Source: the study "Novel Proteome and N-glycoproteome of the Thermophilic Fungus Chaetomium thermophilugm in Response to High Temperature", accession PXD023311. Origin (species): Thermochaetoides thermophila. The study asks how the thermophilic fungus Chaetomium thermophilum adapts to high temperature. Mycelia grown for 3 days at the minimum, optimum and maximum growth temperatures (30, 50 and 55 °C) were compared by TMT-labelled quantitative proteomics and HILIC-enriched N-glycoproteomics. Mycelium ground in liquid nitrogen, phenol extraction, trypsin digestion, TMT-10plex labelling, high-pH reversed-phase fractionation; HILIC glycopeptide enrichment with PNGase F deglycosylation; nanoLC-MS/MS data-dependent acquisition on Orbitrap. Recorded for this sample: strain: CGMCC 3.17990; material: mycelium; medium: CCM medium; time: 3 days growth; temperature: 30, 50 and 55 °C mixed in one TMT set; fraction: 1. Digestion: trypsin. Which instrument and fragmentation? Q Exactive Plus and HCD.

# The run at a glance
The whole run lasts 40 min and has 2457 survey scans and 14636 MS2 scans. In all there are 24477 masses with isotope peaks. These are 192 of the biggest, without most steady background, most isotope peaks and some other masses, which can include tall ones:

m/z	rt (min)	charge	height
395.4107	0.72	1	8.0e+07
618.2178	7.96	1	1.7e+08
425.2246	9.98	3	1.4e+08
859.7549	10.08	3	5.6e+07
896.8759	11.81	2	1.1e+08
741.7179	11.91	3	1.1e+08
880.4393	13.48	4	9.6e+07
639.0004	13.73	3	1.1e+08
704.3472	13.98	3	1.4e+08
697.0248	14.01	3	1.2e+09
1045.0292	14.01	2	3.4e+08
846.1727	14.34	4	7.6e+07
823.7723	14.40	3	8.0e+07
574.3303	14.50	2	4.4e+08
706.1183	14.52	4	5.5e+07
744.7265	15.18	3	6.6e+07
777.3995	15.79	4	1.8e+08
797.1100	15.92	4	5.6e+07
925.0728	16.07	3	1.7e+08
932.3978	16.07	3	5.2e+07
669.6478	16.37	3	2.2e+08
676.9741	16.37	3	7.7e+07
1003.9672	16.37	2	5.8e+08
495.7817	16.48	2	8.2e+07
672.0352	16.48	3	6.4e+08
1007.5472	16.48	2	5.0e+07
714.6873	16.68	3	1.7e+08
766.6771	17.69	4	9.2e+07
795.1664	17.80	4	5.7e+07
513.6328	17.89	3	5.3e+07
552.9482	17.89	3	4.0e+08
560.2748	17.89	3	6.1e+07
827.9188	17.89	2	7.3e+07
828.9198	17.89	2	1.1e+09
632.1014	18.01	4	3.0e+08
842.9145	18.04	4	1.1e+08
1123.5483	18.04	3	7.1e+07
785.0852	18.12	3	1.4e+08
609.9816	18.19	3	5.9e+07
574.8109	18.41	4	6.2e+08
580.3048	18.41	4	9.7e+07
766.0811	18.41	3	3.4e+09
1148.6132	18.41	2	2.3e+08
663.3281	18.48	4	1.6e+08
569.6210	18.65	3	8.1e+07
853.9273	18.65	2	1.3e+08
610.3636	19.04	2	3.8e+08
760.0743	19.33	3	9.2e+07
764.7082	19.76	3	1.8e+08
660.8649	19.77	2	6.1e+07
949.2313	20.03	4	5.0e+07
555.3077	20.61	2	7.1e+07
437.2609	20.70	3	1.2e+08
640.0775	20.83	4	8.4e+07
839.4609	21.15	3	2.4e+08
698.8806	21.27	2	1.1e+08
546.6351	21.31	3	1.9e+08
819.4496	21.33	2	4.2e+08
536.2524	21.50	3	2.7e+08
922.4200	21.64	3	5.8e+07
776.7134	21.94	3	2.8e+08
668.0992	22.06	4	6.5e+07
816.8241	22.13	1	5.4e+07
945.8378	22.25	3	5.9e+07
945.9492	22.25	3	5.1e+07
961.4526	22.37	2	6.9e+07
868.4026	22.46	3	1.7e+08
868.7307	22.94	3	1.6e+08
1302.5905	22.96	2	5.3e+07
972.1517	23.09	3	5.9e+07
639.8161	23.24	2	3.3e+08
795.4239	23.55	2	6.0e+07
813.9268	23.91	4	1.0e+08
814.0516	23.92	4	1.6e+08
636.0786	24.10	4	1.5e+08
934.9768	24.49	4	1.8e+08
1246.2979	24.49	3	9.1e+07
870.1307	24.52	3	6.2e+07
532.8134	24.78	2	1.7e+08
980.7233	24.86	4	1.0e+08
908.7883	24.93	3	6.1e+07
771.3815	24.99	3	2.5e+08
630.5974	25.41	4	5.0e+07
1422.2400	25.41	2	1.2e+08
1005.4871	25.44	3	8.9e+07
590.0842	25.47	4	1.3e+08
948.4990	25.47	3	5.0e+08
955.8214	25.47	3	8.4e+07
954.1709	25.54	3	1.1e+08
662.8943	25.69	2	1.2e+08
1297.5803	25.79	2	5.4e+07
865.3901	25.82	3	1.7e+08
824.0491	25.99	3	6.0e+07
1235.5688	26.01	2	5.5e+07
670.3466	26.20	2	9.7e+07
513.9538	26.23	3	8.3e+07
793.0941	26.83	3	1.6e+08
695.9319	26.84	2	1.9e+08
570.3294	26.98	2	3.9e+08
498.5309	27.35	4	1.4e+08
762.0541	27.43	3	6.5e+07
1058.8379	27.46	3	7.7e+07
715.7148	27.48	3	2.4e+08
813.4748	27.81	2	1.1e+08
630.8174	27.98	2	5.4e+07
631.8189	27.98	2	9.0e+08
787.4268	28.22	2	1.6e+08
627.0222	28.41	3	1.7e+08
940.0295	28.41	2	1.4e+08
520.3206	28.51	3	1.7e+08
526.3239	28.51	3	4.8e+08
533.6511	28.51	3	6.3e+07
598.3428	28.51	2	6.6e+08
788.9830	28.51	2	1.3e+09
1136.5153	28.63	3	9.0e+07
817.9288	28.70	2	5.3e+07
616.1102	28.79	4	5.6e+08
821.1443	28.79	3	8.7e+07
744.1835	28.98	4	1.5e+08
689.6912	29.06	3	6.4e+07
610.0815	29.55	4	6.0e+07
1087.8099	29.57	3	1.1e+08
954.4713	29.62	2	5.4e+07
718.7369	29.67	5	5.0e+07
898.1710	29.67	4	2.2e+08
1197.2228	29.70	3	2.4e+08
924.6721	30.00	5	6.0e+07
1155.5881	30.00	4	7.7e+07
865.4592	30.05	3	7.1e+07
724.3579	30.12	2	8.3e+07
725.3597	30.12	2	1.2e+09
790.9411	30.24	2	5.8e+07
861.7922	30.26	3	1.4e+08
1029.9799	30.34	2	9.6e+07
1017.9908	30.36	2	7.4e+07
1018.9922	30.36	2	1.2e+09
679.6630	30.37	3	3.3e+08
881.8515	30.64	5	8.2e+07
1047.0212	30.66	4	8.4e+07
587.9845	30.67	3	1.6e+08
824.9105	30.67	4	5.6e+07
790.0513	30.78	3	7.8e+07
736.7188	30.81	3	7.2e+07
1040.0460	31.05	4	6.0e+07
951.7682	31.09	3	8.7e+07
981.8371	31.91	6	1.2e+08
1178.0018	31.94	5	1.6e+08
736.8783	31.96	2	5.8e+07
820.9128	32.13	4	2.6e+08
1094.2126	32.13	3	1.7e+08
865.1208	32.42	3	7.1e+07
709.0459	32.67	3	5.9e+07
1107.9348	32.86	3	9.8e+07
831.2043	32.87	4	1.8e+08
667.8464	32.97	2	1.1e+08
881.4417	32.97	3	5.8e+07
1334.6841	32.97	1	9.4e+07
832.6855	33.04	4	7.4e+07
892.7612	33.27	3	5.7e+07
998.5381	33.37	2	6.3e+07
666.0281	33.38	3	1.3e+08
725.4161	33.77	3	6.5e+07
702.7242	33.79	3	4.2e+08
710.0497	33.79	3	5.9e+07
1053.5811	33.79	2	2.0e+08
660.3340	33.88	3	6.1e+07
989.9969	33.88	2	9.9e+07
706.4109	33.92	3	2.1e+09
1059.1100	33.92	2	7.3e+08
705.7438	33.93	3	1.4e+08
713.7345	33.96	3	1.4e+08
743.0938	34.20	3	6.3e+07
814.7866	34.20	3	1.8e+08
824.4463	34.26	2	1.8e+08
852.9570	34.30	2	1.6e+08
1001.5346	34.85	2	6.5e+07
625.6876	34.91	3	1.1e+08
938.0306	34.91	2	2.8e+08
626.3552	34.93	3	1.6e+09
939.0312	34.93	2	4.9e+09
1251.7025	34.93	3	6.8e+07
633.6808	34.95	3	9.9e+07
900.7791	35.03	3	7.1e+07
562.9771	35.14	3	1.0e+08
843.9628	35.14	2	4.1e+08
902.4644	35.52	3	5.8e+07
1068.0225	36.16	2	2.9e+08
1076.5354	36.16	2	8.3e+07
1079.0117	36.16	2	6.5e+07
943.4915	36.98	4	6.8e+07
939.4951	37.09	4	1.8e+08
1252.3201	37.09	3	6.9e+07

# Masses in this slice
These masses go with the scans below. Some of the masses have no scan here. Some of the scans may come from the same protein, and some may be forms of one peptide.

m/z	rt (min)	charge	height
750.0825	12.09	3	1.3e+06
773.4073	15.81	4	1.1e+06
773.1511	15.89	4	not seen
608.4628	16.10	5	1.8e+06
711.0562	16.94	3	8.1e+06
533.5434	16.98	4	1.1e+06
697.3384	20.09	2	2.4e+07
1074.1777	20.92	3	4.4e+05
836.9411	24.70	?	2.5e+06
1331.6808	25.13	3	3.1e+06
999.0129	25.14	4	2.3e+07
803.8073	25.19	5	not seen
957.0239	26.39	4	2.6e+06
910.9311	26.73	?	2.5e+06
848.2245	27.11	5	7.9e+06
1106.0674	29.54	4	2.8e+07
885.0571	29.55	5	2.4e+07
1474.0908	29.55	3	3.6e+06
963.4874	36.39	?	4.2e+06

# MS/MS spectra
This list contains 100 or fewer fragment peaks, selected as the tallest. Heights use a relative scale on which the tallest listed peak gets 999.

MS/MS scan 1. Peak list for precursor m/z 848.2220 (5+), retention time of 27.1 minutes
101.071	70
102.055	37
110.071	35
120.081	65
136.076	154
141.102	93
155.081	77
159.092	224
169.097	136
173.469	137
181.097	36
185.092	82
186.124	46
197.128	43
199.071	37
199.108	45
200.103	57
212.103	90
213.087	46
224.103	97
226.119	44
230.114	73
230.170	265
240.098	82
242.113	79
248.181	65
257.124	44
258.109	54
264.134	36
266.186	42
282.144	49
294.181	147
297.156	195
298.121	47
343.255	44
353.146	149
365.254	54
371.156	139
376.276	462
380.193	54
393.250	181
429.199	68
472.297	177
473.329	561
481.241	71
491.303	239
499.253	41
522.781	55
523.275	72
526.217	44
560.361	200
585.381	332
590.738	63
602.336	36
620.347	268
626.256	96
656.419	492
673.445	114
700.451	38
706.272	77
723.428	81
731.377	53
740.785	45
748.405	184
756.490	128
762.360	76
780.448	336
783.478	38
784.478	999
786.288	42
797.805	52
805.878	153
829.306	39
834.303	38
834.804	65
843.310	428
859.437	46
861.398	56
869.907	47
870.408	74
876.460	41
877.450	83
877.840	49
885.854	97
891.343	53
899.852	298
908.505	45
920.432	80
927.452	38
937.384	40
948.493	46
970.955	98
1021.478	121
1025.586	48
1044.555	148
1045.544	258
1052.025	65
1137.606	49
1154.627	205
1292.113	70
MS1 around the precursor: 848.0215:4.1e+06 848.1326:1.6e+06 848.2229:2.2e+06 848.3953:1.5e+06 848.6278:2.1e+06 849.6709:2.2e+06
Ion assignments:
mz,ion
376.276,y1
620.347,y3
748.405,y4
876.460,y6
656.419,b4
602.336,y3-H2O
731.377,y4-NH3
859.437,y6-NH3
101.071,immonium Q
102.055,immonium E
110.071,immonium H
136.076,immonium Y
159.092,immonium W
230.170,cleaved tag
Interpretation: (tmt)-VVEVSELELVEWYEPGTHPHRWPTEEAGQDEK(tmt) isolated at M+3
Estimated confidence: 50%
Could also be: none of these 50%
Protein: tRNA pseudouridine(55) synthase (CTHT_0062270, G0SE35, Chaetomium thermophilum), if the peptide is right

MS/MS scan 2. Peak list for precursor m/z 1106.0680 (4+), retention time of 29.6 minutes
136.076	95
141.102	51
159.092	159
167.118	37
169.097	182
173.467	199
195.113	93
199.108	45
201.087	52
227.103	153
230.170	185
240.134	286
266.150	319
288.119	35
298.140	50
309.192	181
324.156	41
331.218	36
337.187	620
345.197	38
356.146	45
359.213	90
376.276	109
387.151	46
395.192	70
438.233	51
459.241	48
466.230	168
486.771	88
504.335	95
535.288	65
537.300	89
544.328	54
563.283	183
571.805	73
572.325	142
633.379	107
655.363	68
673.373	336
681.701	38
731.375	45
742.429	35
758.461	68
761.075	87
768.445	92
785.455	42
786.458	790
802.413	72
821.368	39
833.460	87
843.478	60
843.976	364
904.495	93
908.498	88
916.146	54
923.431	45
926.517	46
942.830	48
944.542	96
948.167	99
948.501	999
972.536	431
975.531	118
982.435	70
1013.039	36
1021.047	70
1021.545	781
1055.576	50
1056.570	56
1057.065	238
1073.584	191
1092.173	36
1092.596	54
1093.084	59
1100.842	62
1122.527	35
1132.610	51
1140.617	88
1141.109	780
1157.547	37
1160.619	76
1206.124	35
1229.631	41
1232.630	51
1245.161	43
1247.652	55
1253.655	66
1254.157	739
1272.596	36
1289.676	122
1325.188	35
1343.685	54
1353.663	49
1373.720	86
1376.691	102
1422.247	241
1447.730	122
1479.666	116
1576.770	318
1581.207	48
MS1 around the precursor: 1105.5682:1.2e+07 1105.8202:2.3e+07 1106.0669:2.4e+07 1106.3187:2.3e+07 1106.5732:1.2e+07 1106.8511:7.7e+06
Ion assignments:
mz,ion
376.276,y1
504.335,y2
633.379,y3
833.460,y5
904.495,y6
975.531,y7
1232.630,y9
843.976,y11++
908.498,y12++
1021.545,y14++
1057.065,y15++
1141.109,y17++
761.075,y17+++
1254.157,y19++
1289.676,y20++
1325.188,y21++
1373.720,y22++
916.146,y22+++
1422.247,y23++
948.501,y23+++
345.197,b1
459.241,b2
572.325,b3
673.373,b4
786.458,b5
972.536,b6
1073.584,b7
1160.619,b8
1247.652,b9
1376.691,b10
1447.730,b11
1576.770,b12
1013.039,y14-NH3++
1245.161,y19-H2O++
655.363,b4-H2O
768.445,b5-H2O
1055.576,b7-H2O
1229.631,b9-H2O
544.328,a3
758.461,a5
944.542,a6
141.102,int(PA-CO)
167.118,int(PP-CO)
169.097,int(PA)
195.113,int(PP)
199.108,int(EP-CO)
201.087,int(EA)
227.103,int(EP)
240.134,int(PAA)
266.150,int(PPA)
288.119,int(SEA)
298.140,int(AEP)
324.156,int(EPP)
337.187,int(PPAA)
356.146,int(PEE)
387.151,int(EEQ)
395.192,int(AEPP)
466.230,int(PAAPE)
563.283,int(PPAAPE)
159.092,immonium W
230.170,cleaved tag
1056.570,b7-H2O M+1
Interpretation: (tmt)-DNLTLWTSSEAEPPAAPEPAAPEEPK(tmt)QEAAAEEQK(tmt) isolated at M+2
Estimated confidence: 99%
Protein: Putative 14-3-3 protein (CTHT_0054410, G0SBQ5, Chaetomium thermophilum)

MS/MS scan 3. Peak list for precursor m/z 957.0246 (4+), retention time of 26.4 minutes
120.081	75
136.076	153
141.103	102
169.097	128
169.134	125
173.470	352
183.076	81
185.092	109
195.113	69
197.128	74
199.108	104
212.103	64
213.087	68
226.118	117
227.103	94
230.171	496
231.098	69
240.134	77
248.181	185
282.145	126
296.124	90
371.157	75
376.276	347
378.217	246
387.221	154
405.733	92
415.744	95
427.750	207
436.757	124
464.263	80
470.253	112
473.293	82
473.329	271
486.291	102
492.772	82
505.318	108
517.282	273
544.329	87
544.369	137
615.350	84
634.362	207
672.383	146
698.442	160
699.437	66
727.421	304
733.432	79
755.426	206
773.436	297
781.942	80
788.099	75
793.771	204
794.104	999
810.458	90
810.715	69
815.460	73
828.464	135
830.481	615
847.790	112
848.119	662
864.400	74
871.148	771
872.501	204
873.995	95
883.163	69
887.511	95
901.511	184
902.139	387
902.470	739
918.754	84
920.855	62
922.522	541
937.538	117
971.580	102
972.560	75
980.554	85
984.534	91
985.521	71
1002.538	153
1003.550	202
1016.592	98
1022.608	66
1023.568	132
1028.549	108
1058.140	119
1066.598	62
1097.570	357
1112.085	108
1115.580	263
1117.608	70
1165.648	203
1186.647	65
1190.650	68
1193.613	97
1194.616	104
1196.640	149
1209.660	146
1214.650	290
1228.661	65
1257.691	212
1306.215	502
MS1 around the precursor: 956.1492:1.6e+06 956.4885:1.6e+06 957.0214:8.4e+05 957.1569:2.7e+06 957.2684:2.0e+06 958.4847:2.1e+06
Ion assignments:
mz,ion
376.276,y1
473.329,y2
698.442,y4
887.511,y13++
980.554,y15++
1066.598,y17++
1165.648,y19++
1257.691,y21++
1306.215,y22++
871.148,y22+++
517.282,b3
727.421,b5
828.464,b6
1028.549,b8
1115.580,b9
1214.650,b10
810.458,b6-H2O
1097.570,b9-H2O
1196.640,b10-H2O
282.145,int(PPS)
120.081,immonium F
230.171,cleaved tag
Interpretation: (tmt)-TGEPITEASVPPSPTTASVFPRPQPQPQPQPK(tmt)
Estimated confidence: 90%
Protein: Uncharacterized protein (CTHT_0017930, G0S2P1, Chaetomium thermophilum)

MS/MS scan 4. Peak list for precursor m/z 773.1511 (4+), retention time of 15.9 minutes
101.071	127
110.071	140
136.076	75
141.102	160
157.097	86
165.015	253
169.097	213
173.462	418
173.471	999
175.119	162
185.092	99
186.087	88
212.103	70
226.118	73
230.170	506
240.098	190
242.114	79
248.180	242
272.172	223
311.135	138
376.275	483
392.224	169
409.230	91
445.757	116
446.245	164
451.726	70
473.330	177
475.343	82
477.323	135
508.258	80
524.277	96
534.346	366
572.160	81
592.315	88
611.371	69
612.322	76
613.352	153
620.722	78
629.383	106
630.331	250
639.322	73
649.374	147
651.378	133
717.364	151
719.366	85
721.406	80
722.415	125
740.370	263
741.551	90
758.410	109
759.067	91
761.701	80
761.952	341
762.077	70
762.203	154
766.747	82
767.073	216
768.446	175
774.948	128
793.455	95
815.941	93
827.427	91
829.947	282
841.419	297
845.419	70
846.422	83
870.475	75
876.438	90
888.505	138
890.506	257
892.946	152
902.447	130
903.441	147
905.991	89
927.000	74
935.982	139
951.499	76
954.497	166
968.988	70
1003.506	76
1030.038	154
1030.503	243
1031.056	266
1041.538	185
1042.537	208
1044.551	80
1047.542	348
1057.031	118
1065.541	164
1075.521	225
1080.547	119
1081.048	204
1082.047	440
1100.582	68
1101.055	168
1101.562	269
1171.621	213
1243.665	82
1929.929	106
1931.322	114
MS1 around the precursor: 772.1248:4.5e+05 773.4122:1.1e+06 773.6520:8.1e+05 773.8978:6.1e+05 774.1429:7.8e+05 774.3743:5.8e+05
Ion assignments:
mz,ion
376.275,y1
477.323,y2
534.346,y3
649.374,y4
888.505,y7
446.245,b2
630.331,b4
717.364,b5
845.419,b6
902.447,b7
1030.503,b8
829.947,b12++
935.982,b14++
1030.038,b16++
1065.541,b17++
1101.055,b18++
1100.582,y10-NH3
612.322,b4-H2O
1057.031,b17-NH3++
629.383,int(PSSK(tmt))
101.071,immonium Q
230.170,cleaved tag
846.422,b6 M+1
1101.562,b18++ M+1
Interpretation: (tmt)-ESPSSQGQPSSK(tmt)PDTSAAPAAN(deam)GTK(tmt) isolated at M+1
Estimated confidence: 90%
Protein: Uncharacterized protein (CTHT_0055160, G0SBX7, Chaetomium thermophilum)

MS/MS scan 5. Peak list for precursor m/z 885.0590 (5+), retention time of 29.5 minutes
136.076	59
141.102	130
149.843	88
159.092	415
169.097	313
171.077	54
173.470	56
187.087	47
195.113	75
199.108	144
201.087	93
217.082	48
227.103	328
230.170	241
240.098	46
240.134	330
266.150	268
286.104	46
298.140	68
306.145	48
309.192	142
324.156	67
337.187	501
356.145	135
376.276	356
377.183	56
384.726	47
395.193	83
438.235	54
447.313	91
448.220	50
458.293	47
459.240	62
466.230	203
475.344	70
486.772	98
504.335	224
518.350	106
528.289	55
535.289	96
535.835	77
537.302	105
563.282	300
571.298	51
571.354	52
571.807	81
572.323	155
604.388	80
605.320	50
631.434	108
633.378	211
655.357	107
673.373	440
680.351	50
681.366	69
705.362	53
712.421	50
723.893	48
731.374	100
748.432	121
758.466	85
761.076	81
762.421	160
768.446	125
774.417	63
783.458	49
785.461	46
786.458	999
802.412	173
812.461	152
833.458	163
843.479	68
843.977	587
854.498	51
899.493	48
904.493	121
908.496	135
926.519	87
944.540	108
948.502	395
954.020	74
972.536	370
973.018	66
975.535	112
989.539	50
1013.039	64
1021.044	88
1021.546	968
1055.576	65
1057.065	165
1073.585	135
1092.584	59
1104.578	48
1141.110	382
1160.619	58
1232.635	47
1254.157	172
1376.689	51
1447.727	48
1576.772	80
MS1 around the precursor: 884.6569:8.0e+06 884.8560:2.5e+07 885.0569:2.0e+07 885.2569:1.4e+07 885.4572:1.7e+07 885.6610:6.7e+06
Ion assignments:
mz,ion
376.276,y1
504.335,y2
633.378,y3
762.421,y4
833.458,y5
904.493,y6
975.535,y7
1104.578,y8
1232.635,y9
843.977,y11++
908.496,y12++
973.018,y13++
1021.546,y14++
681.366,y14+++
1057.065,y15++
1092.584,y16++
1141.110,y17++
761.076,y17+++
1254.157,y19++
948.502,y23+++
459.240,b2
572.323,b3
673.373,b4
786.458,b5
972.536,b6
1073.585,b7
1160.619,b8
1376.689,b10
1447.727,b11
1576.772,b12
899.493,y12-H2O++
1013.039,y14-NH3++
655.357,b4-H2O
768.446,b5-H2O
1055.576,b7-H2O
758.466,a5
944.540,a6
141.102,int(PA-CO)
169.097,int(PA)
195.113,int(PP)
199.108,int(EP-CO)
201.087,int(EA)
217.082,int(SE)
227.103,int(EP)
240.134,int(PAA)
266.150,int(PPA)
298.140,int(AEP)
306.145,int(EPP-H2O)
324.156,int(EPP)
337.187,int(PPAA)
356.145,int(PEE)
395.193,int(AEPP)
466.230,int(PAAPE)
563.282,int(PPAAPE)
712.421,int(EPK(tmt)Q)
783.458,int(PK(tmt)QEA)
854.498,int(PK(tmt)QEAA)
159.092,immonium W
230.170,cleaved tag
Interpretation: (tmt)-DNLTLWTSSEAEPPAAPEPAAPEEPK(tmt)QEAAAEEQK(tmt) isolated at M+2
Estimated confidence: 99%
Protein: Putative 14-3-3 protein (CTHT_0054410, G0SBQ5, Chaetomium thermophilum)

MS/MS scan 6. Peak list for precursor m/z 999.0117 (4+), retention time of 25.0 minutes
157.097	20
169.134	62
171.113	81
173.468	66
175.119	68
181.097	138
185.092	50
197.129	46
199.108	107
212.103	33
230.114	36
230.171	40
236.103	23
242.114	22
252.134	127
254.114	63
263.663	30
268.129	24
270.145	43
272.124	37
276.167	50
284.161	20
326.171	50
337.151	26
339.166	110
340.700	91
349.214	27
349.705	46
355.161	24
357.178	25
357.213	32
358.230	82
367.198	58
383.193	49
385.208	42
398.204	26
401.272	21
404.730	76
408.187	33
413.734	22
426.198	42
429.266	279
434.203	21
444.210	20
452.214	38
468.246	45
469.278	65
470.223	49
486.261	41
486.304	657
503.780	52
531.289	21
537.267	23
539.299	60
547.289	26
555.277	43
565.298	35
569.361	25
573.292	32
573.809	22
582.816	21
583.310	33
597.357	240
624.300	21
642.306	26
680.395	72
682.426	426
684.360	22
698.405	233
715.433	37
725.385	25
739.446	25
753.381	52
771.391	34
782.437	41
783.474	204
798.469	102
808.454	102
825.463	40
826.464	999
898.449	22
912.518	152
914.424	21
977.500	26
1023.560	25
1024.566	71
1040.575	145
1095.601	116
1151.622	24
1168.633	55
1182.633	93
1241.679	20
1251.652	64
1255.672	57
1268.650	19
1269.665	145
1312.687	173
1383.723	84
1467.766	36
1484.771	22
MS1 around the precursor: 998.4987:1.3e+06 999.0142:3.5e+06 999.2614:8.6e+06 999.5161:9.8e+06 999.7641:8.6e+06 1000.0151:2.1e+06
Ion assignments:
mz,ion
175.119,y1
276.167,y2
486.304,y4
682.426,y6
783.474,y7
912.518,y8
1040.575,y9
1168.633,y10
1255.672,y11
1312.687,y12
1383.723,y13
1484.771,y14
977.500,y19++
358.230,b1
429.266,b2
597.357,b4
698.405,b5
826.464,b6
1024.566,b8
1095.601,b9
1182.633,b10
1269.665,b11
1467.766,b13
469.278,y4-NH3
680.395,b5-H2O
808.454,b6-H2O
1251.652,b11-H2O
401.272,a2
569.361,a4
798.469,a6
157.097,int(SP-CO)
169.134,int(PV-CO)
171.113,int(PT-CO)
181.097,int(PT-H2O)
185.092,int(SP)
197.129,int(PV)
199.108,int(PT)
212.103,int(TQ-H2O)
230.114,int(TQ)
252.134,int(PAT-H2O)
254.114,int(SSP-H2O)
270.145,int(PAT)
272.124,int(SSP)
284.161,int(SPV)
326.171,int(PVE)
357.178,int(PTAS)
383.193,int(SPTP)
385.208,int(PSSI)
398.204,int(PATQ)
444.210,int(PTASS)
470.223,int(PTPSS)
573.292,int(PSSITS)
583.310,int(PTPSSI)
230.171,cleaved tag
Interpretation: (tmt)-QAPATQPTASSPTPSSITSPVEGSTAGSQQETPVPLTR
Estimated confidence: 99%
Protein: Dihydrolipoamide acetyltransferase component of pyruvate dehydrogenase complex (CTHT_0009610, G0S0D3, Chaetomium thermophilum)

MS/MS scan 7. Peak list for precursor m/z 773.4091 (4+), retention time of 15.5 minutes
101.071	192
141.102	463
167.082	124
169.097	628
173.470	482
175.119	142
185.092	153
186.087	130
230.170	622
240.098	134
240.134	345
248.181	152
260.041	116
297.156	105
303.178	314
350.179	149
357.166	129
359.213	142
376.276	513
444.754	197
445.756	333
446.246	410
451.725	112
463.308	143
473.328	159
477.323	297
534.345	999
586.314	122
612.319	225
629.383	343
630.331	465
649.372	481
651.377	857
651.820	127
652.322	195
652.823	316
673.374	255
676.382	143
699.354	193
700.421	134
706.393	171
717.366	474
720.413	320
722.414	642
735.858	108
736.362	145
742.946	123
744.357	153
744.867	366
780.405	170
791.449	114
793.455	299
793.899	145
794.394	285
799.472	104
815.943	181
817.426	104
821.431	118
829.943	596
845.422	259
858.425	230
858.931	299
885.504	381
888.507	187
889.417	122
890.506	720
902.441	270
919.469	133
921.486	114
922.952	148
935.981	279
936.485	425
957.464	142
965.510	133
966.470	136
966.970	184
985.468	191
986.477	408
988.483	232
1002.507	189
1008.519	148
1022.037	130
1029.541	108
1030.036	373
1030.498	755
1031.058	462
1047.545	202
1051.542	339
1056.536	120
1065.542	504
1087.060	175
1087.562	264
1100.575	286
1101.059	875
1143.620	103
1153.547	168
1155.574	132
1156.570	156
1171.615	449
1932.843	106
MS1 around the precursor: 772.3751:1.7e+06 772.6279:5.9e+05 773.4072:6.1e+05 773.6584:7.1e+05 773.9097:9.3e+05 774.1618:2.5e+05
Ion assignments:
mz,ion
376.276,y1
477.323,y2
534.345,y3
649.372,y4
720.413,y5
791.449,y6
888.507,y7
444.754,y7++
359.213,b1
446.246,b2
630.331,b4
717.366,b5
845.422,b6
902.441,b7
1030.498,b8
829.943,b12++
935.981,b14++
1065.542,b17++
1101.059,b18++
1100.575,y10-NH3
885.504,y14-H2O++
612.319,b4-H2O
699.354,b5-H2O
821.431,b12-NH3++
1056.536,b17-H2O++
817.426,a6
1002.507,a8
240.134,int(AAP)
629.383,int(PSSK(tmt))
101.071,immonium Q
230.170,cleaved tag
936.485,b14++ M+1
Interpretation: (tmt)-ESPSSQGQPSSK(tmt)PDTSAAPAAN(deam)GTK(tmt) isolated at M+2
Estimated confidence: 90%
Protein: Uncharacterized protein (CTHT_0055160, G0SBX7, Chaetomium thermophilum)

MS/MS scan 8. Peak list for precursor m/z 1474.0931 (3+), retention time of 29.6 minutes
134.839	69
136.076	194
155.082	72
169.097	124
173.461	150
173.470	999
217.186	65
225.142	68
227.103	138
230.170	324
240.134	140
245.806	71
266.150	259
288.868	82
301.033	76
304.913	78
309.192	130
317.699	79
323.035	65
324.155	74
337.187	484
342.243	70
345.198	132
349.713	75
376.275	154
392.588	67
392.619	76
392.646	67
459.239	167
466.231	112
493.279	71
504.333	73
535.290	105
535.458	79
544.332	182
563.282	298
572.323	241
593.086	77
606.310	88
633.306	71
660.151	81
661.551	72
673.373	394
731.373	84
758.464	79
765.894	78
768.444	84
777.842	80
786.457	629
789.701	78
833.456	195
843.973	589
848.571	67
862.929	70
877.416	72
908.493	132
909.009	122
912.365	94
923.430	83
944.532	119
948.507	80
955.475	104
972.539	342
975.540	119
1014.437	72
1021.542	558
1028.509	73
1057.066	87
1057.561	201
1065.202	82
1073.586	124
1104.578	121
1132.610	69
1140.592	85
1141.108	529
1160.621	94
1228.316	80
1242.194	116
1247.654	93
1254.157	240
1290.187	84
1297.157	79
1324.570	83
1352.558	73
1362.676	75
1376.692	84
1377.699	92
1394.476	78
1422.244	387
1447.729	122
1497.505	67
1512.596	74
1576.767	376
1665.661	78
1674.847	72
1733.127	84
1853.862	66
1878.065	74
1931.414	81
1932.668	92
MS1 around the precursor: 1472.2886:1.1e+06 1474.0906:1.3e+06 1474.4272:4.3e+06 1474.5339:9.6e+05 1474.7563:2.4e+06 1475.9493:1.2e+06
Ion assignments:
mz,ion
376.275,y1
504.333,y2
833.456,y5
975.540,y7
1104.578,y8
843.973,y11++
908.493,y12++
1021.542,y14++
1057.066,y15++
1141.108,y17++
1254.157,y19++
1422.244,y23++
345.198,b1
459.239,b2
572.323,b3
673.373,b4
786.457,b5
972.539,b6
1073.586,b7
1160.621,b8
1247.654,b9
1376.692,b10
1447.729,b11
1576.767,b12
1132.610,y17-NH3++
768.444,b5-H2O
544.332,a3
758.464,a5
169.097,int(PA)
227.103,int(EP)
240.134,int(PAA)
266.150,int(PPA)
324.155,int(EPP)
337.187,int(PPAA)
466.231,int(PAAPE)
563.282,int(PPAAPE)
230.170,cleaved tag
1057.561,y15++ M+1
1377.699,b10 M+1
Interpretation: (tmt)-DNLTLWTSSEAEPPAAPEPAAPEEPK(tmt)QEAAAEEQK(tmt) isolated at M+1
Estimated confidence: 99%
Protein: Putative 14-3-3 protein (CTHT_0054410, G0SBQ5, Chaetomium thermophilum)

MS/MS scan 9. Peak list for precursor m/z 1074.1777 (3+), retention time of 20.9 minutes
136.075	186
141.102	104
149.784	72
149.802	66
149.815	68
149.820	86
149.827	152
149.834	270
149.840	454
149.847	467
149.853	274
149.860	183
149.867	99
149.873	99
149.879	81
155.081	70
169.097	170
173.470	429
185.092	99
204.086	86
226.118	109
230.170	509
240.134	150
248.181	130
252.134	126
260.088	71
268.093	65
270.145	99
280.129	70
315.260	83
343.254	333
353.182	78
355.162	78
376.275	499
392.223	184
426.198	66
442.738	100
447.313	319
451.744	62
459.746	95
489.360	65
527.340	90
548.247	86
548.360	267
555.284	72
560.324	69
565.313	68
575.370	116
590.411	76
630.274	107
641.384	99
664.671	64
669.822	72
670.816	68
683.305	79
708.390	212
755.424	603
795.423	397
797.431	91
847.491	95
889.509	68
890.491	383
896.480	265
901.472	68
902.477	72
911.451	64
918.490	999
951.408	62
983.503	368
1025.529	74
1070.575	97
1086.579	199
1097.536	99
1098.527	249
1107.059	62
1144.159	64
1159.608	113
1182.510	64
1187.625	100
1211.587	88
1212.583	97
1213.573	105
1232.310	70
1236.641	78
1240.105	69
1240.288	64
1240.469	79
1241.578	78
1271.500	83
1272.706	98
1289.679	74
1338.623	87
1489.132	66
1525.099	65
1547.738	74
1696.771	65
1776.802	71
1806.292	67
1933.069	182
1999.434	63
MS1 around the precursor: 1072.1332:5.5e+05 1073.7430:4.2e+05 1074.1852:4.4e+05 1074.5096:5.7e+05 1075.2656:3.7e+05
Ion assignments:
mz,ion
376.275,y1
447.313,y2
548.360,y3
708.390,y4
795.423,y5
896.480,y6
983.503,y7
1098.527,y8
1212.583,y9
343.254,b1
527.340,b3
641.384,b4
755.424,b5
918.490,b6
1086.579,b8
1187.625,b9
1547.738,b13
315.260,a1
890.491,a6
252.134,int(PAT-H2O)
260.088,int(SGD)
270.145,int(PAT)
136.075,immonium Y
230.170,cleaved tag
Interpretation: (tmt)-LPSNNYPATTSGDASNSTNN(deam)STSC(cam)TAK(tmt) isolated at M+1
Estimated confidence: 60%
Could also be: (tmt)-LPSNNYPATTSGDASN(deam)STNNSTSC(cam)TAK(tmt) isolated at M+1 15%; (tmt)-LPSNNYPATTSGDASNSTNNSTSC(cam)TAK(tmt) isolated at M+2 10%; none of these 15%
Protein: BHLH domain-containing protein (CTHT_0035840, G0S719, Chaetomium thermophilum)

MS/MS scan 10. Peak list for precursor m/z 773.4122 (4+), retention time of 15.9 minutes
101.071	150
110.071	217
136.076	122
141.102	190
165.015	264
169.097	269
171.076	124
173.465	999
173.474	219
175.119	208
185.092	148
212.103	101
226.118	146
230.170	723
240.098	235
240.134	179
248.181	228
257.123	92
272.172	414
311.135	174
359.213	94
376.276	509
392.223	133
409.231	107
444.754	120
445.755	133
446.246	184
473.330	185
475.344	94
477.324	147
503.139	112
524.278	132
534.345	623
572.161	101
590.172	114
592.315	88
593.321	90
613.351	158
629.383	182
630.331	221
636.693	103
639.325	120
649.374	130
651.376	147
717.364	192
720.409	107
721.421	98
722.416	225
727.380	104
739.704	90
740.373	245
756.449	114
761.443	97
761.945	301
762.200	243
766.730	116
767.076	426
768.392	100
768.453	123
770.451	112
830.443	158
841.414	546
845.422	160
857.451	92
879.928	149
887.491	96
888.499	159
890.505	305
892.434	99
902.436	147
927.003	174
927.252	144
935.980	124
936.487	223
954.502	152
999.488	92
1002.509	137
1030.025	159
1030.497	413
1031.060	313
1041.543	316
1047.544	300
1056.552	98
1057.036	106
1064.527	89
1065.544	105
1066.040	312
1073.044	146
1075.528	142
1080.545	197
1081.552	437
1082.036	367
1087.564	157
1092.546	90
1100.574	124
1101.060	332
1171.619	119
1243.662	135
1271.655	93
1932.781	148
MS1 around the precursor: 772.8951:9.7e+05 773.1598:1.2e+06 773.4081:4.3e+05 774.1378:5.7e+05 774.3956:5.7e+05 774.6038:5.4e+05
Ion assignments:
mz,ion
376.276,y1
477.324,y2
534.345,y3
649.374,y4
720.409,y5
888.499,y7
444.754,y7++
359.213,b1
446.246,b2
630.331,b4
717.364,b5
845.422,b6
902.436,b7
1030.497,b8
935.980,b14++
1030.025,b16++
1065.544,b17++
1101.060,b18++
1100.574,y10-NH3
1057.036,b17-NH3++
1092.546,b18-NH3++
1002.509,a8
240.134,int(AAP)
629.383,int(PSSK(tmt))
101.071,immonium Q
230.170,cleaved tag
936.487,b14++ M+1
1066.040,b17++ M+1
Interpretation: (tmt)-ESPSSQGQPSSK(tmt)PDTSAAPAAN(deam)GTK(tmt) isolated at M+2
Estimated confidence: 90%
Protein: Uncharacterized protein (CTHT_0055160, G0SBX7, Chaetomium thermophilum)

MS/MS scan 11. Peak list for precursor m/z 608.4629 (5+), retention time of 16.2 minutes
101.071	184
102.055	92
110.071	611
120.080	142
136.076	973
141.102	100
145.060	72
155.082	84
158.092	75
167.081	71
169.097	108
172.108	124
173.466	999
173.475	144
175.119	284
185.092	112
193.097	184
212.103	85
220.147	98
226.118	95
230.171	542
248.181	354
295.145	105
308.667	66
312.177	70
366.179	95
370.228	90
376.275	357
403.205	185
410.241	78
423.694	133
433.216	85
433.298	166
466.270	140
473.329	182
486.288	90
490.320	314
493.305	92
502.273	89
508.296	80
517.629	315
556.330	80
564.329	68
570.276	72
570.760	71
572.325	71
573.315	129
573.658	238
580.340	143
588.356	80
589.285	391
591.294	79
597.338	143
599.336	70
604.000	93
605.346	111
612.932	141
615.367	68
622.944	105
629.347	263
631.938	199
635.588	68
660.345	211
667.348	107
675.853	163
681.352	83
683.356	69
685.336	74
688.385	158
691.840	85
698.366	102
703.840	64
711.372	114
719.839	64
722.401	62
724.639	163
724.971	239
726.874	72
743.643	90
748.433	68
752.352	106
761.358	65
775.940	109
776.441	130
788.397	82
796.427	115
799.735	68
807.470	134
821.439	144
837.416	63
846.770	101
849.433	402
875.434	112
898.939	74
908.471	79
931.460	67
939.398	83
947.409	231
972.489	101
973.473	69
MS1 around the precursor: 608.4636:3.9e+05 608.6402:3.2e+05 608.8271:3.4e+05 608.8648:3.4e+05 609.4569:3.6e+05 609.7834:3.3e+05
Ion assignments:
mz,ion
175.119,y1
312.177,y2
589.285,y5
295.145,y5++
752.352,y6
308.667,b3++
366.179,b4++
423.694,b5++
612.932,b14+++
947.409,b15++
631.938,b15+++
724.639,b17+++
743.643,b18+++
158.092,y1-NH3
102.055,immonium E
110.071,immonium H
136.076,immonium Y
230.171,cleaved tag
724.971,b17+++ M+1
Interpretation: (tmt)-RDDDDDEERPSYGGGYDGGYGGYHR isolated at M+1
Estimated confidence: 75%
Could also be: none of these 25%
Protein: Uncharacterized protein (CTHT_0060540, G0SF23, Chaetomium thermophilum), if the peptide is right

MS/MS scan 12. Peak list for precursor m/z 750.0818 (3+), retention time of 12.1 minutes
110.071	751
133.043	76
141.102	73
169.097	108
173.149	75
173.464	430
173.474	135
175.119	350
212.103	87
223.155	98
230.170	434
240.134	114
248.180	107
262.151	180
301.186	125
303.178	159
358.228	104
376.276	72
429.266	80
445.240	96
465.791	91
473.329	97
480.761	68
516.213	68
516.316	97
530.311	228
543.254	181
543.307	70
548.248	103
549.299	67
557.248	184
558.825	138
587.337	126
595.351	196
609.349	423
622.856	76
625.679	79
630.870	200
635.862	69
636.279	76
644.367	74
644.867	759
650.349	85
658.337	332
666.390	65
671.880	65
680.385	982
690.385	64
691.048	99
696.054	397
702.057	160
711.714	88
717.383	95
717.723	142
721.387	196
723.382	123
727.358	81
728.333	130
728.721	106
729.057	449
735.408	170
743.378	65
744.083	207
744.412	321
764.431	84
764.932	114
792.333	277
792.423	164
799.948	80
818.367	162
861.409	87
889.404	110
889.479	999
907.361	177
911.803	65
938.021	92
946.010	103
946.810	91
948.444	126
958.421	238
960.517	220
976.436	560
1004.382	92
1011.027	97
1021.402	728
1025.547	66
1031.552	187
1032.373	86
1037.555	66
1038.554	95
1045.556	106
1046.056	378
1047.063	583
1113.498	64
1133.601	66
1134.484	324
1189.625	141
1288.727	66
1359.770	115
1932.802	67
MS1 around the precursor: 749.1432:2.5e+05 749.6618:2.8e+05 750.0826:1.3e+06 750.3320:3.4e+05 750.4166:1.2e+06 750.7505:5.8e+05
Ion assignments:
mz,ion
175.119,y1
549.299,y5
650.349,y6
721.387,y7
792.423,y8
889.479,y9
445.240,y9++
960.517,y10
480.761,y10++
1031.552,y11
1189.625,y13
946.010,y17++
358.228,b1
465.791,b4++
530.311,b5++
558.825,b6++
609.349,b7++
1288.727,b8
644.867,b8++
1359.770,b9
680.385,b9++
764.431,b11++
799.948,b12++
1037.555,b17++
635.862,b8-H2O++
671.880,b9-NH3++
744.083,precursor-H2O+++
744.412,precursor-NH3+++
240.134,int(AAP)
230.170,cleaved tag
764.932,b11++ M+1
Interpretation: (tmt)-QK(tmt)TNEGTAAPAATTATTR
Estimated confidence: 99%
Protein: tRNA pseudouridine(55) synthase (CTHT_0062270, G0SE35, Chaetomium thermophilum)

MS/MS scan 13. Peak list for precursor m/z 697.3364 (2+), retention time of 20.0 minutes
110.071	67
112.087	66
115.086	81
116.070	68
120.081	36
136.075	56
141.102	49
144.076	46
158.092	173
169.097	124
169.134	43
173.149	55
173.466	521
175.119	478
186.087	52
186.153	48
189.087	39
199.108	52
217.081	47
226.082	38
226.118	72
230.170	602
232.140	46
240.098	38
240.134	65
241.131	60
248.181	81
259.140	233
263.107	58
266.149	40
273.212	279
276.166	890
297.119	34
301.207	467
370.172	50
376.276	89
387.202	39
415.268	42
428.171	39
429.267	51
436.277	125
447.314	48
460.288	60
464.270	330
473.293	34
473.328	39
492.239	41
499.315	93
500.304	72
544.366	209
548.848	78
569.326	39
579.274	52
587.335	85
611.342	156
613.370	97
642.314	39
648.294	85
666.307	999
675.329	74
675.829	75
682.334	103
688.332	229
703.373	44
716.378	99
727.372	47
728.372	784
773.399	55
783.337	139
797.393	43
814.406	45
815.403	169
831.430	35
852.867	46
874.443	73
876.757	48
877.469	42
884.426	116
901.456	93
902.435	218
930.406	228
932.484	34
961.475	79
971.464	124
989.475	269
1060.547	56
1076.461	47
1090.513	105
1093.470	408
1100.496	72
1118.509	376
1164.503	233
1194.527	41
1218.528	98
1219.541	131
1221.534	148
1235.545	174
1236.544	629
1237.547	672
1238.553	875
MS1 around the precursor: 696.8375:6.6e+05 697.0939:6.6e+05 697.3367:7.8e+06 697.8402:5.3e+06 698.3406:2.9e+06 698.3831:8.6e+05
Ion assignments:
mz,ion
175.119,y1
276.166,y2
1093.470,y9
301.207,b1
499.315,b3
989.475,b7
1118.509,b8
1219.541,b9
158.092,y1-NH3
259.140,y2-NH3
387.202,y3-H2O
971.464,b7-H2O
1100.496,b8-H2O
273.212,a1
1090.513,a8
688.332,precursor-H2O++
112.087,immonium R-NH3
230.170,cleaved tag
Interpretation: (tmt)-APTNESC(cam)ETR
Estimated confidence: 25%
Could also be: none of these 75%
Protein: Uncharacterized protein (CTHT_0010230, G0S0J4, Chaetomium thermophilum), if the peptide is right

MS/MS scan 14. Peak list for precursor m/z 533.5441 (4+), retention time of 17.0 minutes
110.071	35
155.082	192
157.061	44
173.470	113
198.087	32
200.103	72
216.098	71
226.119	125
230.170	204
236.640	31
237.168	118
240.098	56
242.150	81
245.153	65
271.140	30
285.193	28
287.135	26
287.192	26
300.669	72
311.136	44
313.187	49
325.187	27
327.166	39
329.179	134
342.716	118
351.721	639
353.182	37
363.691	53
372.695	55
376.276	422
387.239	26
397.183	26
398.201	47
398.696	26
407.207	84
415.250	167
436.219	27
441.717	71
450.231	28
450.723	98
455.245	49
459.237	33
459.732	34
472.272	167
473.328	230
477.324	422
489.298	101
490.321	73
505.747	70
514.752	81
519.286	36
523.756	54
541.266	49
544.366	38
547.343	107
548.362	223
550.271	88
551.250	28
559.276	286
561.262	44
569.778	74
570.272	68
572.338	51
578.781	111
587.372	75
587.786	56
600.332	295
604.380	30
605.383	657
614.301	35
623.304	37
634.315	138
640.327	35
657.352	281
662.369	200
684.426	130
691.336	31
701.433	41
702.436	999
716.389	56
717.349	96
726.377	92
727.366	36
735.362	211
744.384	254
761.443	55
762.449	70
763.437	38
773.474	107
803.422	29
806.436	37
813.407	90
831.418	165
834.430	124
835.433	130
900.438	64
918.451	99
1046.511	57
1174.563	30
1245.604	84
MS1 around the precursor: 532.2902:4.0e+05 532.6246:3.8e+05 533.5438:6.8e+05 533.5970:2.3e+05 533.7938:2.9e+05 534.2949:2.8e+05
Ion assignments:
mz,ion
376.276,y1
477.324,y2
548.362,y3
605.383,y4
702.436,y5
351.721,y5++
773.474,y6
387.239,y6++
287.192,b1
415.250,b2
472.272,b3
600.332,b4
657.352,b5
744.384,b6
831.418,b7
918.451,b8
1046.511,b9
1174.563,b11
1245.604,b12
587.372,y4-H2O
684.426,y5-H2O
342.716,y5-H2O++
455.245,b3-NH3
640.327,b5-NH3
726.377,b6-H2O
813.407,b7-H2O
900.438,b8-H2O
572.338,a4
716.389,a6
803.422,a7
155.082,int(PG)
198.087,int(SQ-H2O)
200.103,int(QA)
216.098,int(SQ)
226.119,int(APG)
242.150,int(GAL)
287.135,int(SQA)
313.187,int(AGAL)
327.166,int(PGAT)
230.170,cleaved tag
Interpretation: (tmt)-GQGQGSSSQAGALAPGATK(tmt)
Estimated confidence: 99%
Protein: Putative GTPase activating protein (CTHT_0062480, G0SE54, Chaetomium thermophilum)

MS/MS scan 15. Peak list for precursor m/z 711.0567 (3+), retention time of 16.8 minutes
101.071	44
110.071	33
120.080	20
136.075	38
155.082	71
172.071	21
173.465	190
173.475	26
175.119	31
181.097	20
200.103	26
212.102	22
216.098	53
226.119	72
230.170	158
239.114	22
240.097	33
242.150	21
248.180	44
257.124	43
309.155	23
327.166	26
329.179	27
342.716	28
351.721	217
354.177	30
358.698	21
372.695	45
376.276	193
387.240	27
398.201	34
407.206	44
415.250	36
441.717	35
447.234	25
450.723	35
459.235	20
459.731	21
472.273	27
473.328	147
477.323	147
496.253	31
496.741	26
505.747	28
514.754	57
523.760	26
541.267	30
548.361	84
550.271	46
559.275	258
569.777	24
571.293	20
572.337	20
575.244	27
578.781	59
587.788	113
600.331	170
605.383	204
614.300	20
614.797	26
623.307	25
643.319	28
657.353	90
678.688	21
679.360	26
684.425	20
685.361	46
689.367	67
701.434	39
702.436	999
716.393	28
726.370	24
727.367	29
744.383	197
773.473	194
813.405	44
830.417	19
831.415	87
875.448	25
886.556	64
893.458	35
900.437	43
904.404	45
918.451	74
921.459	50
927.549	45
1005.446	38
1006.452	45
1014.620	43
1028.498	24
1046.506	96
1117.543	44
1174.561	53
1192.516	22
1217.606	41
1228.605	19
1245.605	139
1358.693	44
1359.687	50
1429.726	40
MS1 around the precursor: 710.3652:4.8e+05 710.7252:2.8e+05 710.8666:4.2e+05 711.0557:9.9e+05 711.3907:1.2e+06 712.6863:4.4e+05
Same neutral mass as scan 14, at another charge and at about the same time. Shared peaks include scan 14's y1, y2, y3, y4, y5, y5++, y6 and y6++.
Ion assignments:
mz,ion
376.276,y1
477.323,y2
548.361,y3
605.383,y4
702.436,y5
351.721,y5++
773.473,y6
387.240,y6++
886.556,y7
1014.620,y9
415.250,b2
472.273,b3
600.331,b4
657.353,b5
744.383,b6
831.415,b7
918.451,b8
1046.506,b9
1117.543,b10
1174.561,b11
1245.605,b12
1358.693,b13
1429.726,b14
684.425,y5-H2O
342.716,y5-H2O++
726.370,b6-H2O
813.405,b7-H2O
900.437,b8-H2O
1028.498,b9-H2O
572.337,a4
716.393,a6
1217.606,a12
155.082,int(PG)
200.103,int(QA)
216.098,int(SQ)
226.119,int(APG)
242.150,int(GAL)
257.124,int(QAG)
327.166,int(PGAT)
101.071,immonium Q
230.170,cleaved tag
1359.687,b13 M+1
Interpretation: (tmt)-GQGQGSSSQAGALAPGATK(tmt)
Estimated confidence: 99%
Protein: Putative GTPase activating protein (CTHT_0062480, G0SE54, Chaetomium thermophilum)

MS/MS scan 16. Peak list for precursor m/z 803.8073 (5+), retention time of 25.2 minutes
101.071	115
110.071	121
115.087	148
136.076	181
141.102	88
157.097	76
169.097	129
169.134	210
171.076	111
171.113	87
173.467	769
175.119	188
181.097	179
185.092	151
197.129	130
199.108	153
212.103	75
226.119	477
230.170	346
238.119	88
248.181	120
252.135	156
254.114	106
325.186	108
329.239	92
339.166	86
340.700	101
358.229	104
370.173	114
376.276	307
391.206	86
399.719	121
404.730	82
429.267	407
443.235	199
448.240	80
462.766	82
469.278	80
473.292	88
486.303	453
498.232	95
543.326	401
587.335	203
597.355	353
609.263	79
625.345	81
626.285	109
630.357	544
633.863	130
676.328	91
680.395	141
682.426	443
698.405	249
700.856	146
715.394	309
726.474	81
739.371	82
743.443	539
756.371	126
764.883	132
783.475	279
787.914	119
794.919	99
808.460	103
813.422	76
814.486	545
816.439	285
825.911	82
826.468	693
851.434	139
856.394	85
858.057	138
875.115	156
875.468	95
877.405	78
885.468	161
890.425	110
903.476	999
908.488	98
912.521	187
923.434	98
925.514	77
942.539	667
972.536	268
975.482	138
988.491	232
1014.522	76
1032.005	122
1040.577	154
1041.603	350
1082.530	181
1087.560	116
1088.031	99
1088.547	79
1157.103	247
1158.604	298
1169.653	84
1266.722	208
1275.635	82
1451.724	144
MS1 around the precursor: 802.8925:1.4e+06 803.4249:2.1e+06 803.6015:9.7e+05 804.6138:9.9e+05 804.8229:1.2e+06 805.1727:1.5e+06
Ion assignments:
mz,ion
175.119,y1
486.303,y4
682.426,y6
783.475,y7
912.521,y8
1040.577,y9
890.425,y17++
988.491,y19++
1032.005,y20++
1082.530,y21++
358.229,b1
429.267,b2
597.355,b4
698.405,b5
826.468,b6
469.278,y4-NH3
680.395,b5-H2O
808.460,b6-H2O
101.071,immonium Q
230.170,cleaved tag
Interpretation: (tmt)-QAPATQPTASSPTPSSITSPVEGSTAGSQQETPVPLTR with a sodium ion in place of a proton (+21.982 Da); the site is not settled
Estimated confidence: 40%
Could also be: none of these 60%
Protein: Dihydrolipoamide acetyltransferase component of pyruvate dehydrogenase complex (CTHT_0009610, G0S0D3, Chaetomium thermophilum), if the peptide is right

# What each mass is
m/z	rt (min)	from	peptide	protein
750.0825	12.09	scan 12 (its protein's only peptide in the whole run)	(tmt)-QK(tmt)TNEGTAAPAATTATTR	tRNA pseudouridine(55) synthase (G0SE35) (rests on one peptide)
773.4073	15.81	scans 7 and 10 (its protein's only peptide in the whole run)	(tmt)-ESPSSQGQPSSK(tmt)PDTSAAPAAN(deam)GTK(tmt) isolated at M+2	Uncharacterized protein (G0SBX7) (rests on one peptide)
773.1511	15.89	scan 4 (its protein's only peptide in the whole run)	(tmt)-ESPSSQGQPSSK(tmt)PDTSAAPAAN(deam)GTK(tmt) isolated at M+1	Uncharacterized protein (G0SBX7) (rests on one peptide)
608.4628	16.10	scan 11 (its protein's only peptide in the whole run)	(tmt)-RDDDDDEERPSYGGGYDGGYGGYHR isolated at M+1 (uncertain)	Uncharacterized protein (G0SF23), if the peptide is right (rests on one peptide)
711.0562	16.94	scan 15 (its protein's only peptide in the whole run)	(tmt)-GQGQGSSSQAGALAPGATK(tmt)	Putative GTPase activating protein (G0SE54) (rests on one peptide)
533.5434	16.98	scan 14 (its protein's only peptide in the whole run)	(tmt)-GQGQGSSSQAGALAPGATK(tmt)	Putative GTPase activating protein (G0SE54) (rests on one peptide)
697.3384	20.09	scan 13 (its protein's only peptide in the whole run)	(tmt)-APTNESC(cam)ETR (only a guess)	Uncharacterized protein (G0S0J4), if the peptide is right (rests on one peptide)
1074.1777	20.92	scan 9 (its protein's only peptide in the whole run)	(tmt)-LPSNNYPATTSGDASNSTNN(deam)STSC(cam)TAK(tmt) isolated at M+1 (uncertain)	BHLH domain-containing protein (G0S719) (rests on one peptide)
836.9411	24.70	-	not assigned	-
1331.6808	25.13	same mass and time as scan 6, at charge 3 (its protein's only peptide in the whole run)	(tmt)-QAPATQPTASSPTPSSITSPVEGSTAGSQQETPVPLTR	Dihydrolipoamide acetyltransferase component of pyruvate dehydrogenase complex (G0S0D3) (rests on one peptide)
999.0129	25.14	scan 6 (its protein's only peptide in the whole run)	(tmt)-QAPATQPTASSPTPSSITSPVEGSTAGSQQETPVPLTR	Dihydrolipoamide acetyltransferase component of pyruvate dehydrogenase complex (G0S0D3) (rests on one peptide)
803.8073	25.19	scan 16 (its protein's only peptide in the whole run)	(tmt)-QAPATQPTASSPTPSSITSPVEGSTAGSQQETPVPLTR plus a sodium ion in place of a proton (+21.982 Da), site not determined (only a guess)	Dihydrolipoamide acetyltransferase component of pyruvate dehydrogenase complex (G0S0D3), if the peptide is right (rests on one peptide)
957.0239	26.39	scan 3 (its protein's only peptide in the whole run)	(tmt)-TGEPITEASVPPSPTTASVFPRPQPQPQPQPK(tmt)	Uncharacterized protein (G0S2P1) (rests on one peptide)
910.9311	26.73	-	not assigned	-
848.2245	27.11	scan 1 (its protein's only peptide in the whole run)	(tmt)-VVEVSELELVEWYEPGTHPHRWPTEEAGQDEK(tmt) isolated at M+3 (only a guess)	tRNA pseudouridine(55) synthase (G0SE35), if the peptide is right (rests on one peptide)
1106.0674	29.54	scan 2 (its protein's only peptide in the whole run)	(tmt)-DNLTLWTSSEAEPPAAPEPAAPEEPK(tmt)QEAAAEEQK(tmt) isolated at M+2	Putative 14-3-3 protein (G0SBQ5) (rests on one peptide)
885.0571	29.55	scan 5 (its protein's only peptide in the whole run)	(tmt)-DNLTLWTSSEAEPPAAPEPAAPEEPK(tmt)QEAAAEEQK(tmt) isolated at M+2	Putative 14-3-3 protein (G0SBQ5) (rests on one peptide)
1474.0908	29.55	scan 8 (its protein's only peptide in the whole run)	(tmt)-DNLTLWTSSEAEPPAAPEPAAPEEPK(tmt)QEAAAEEQK(tmt) isolated at M+1	Putative 14-3-3 protein (G0SBQ5) (rests on one peptide)
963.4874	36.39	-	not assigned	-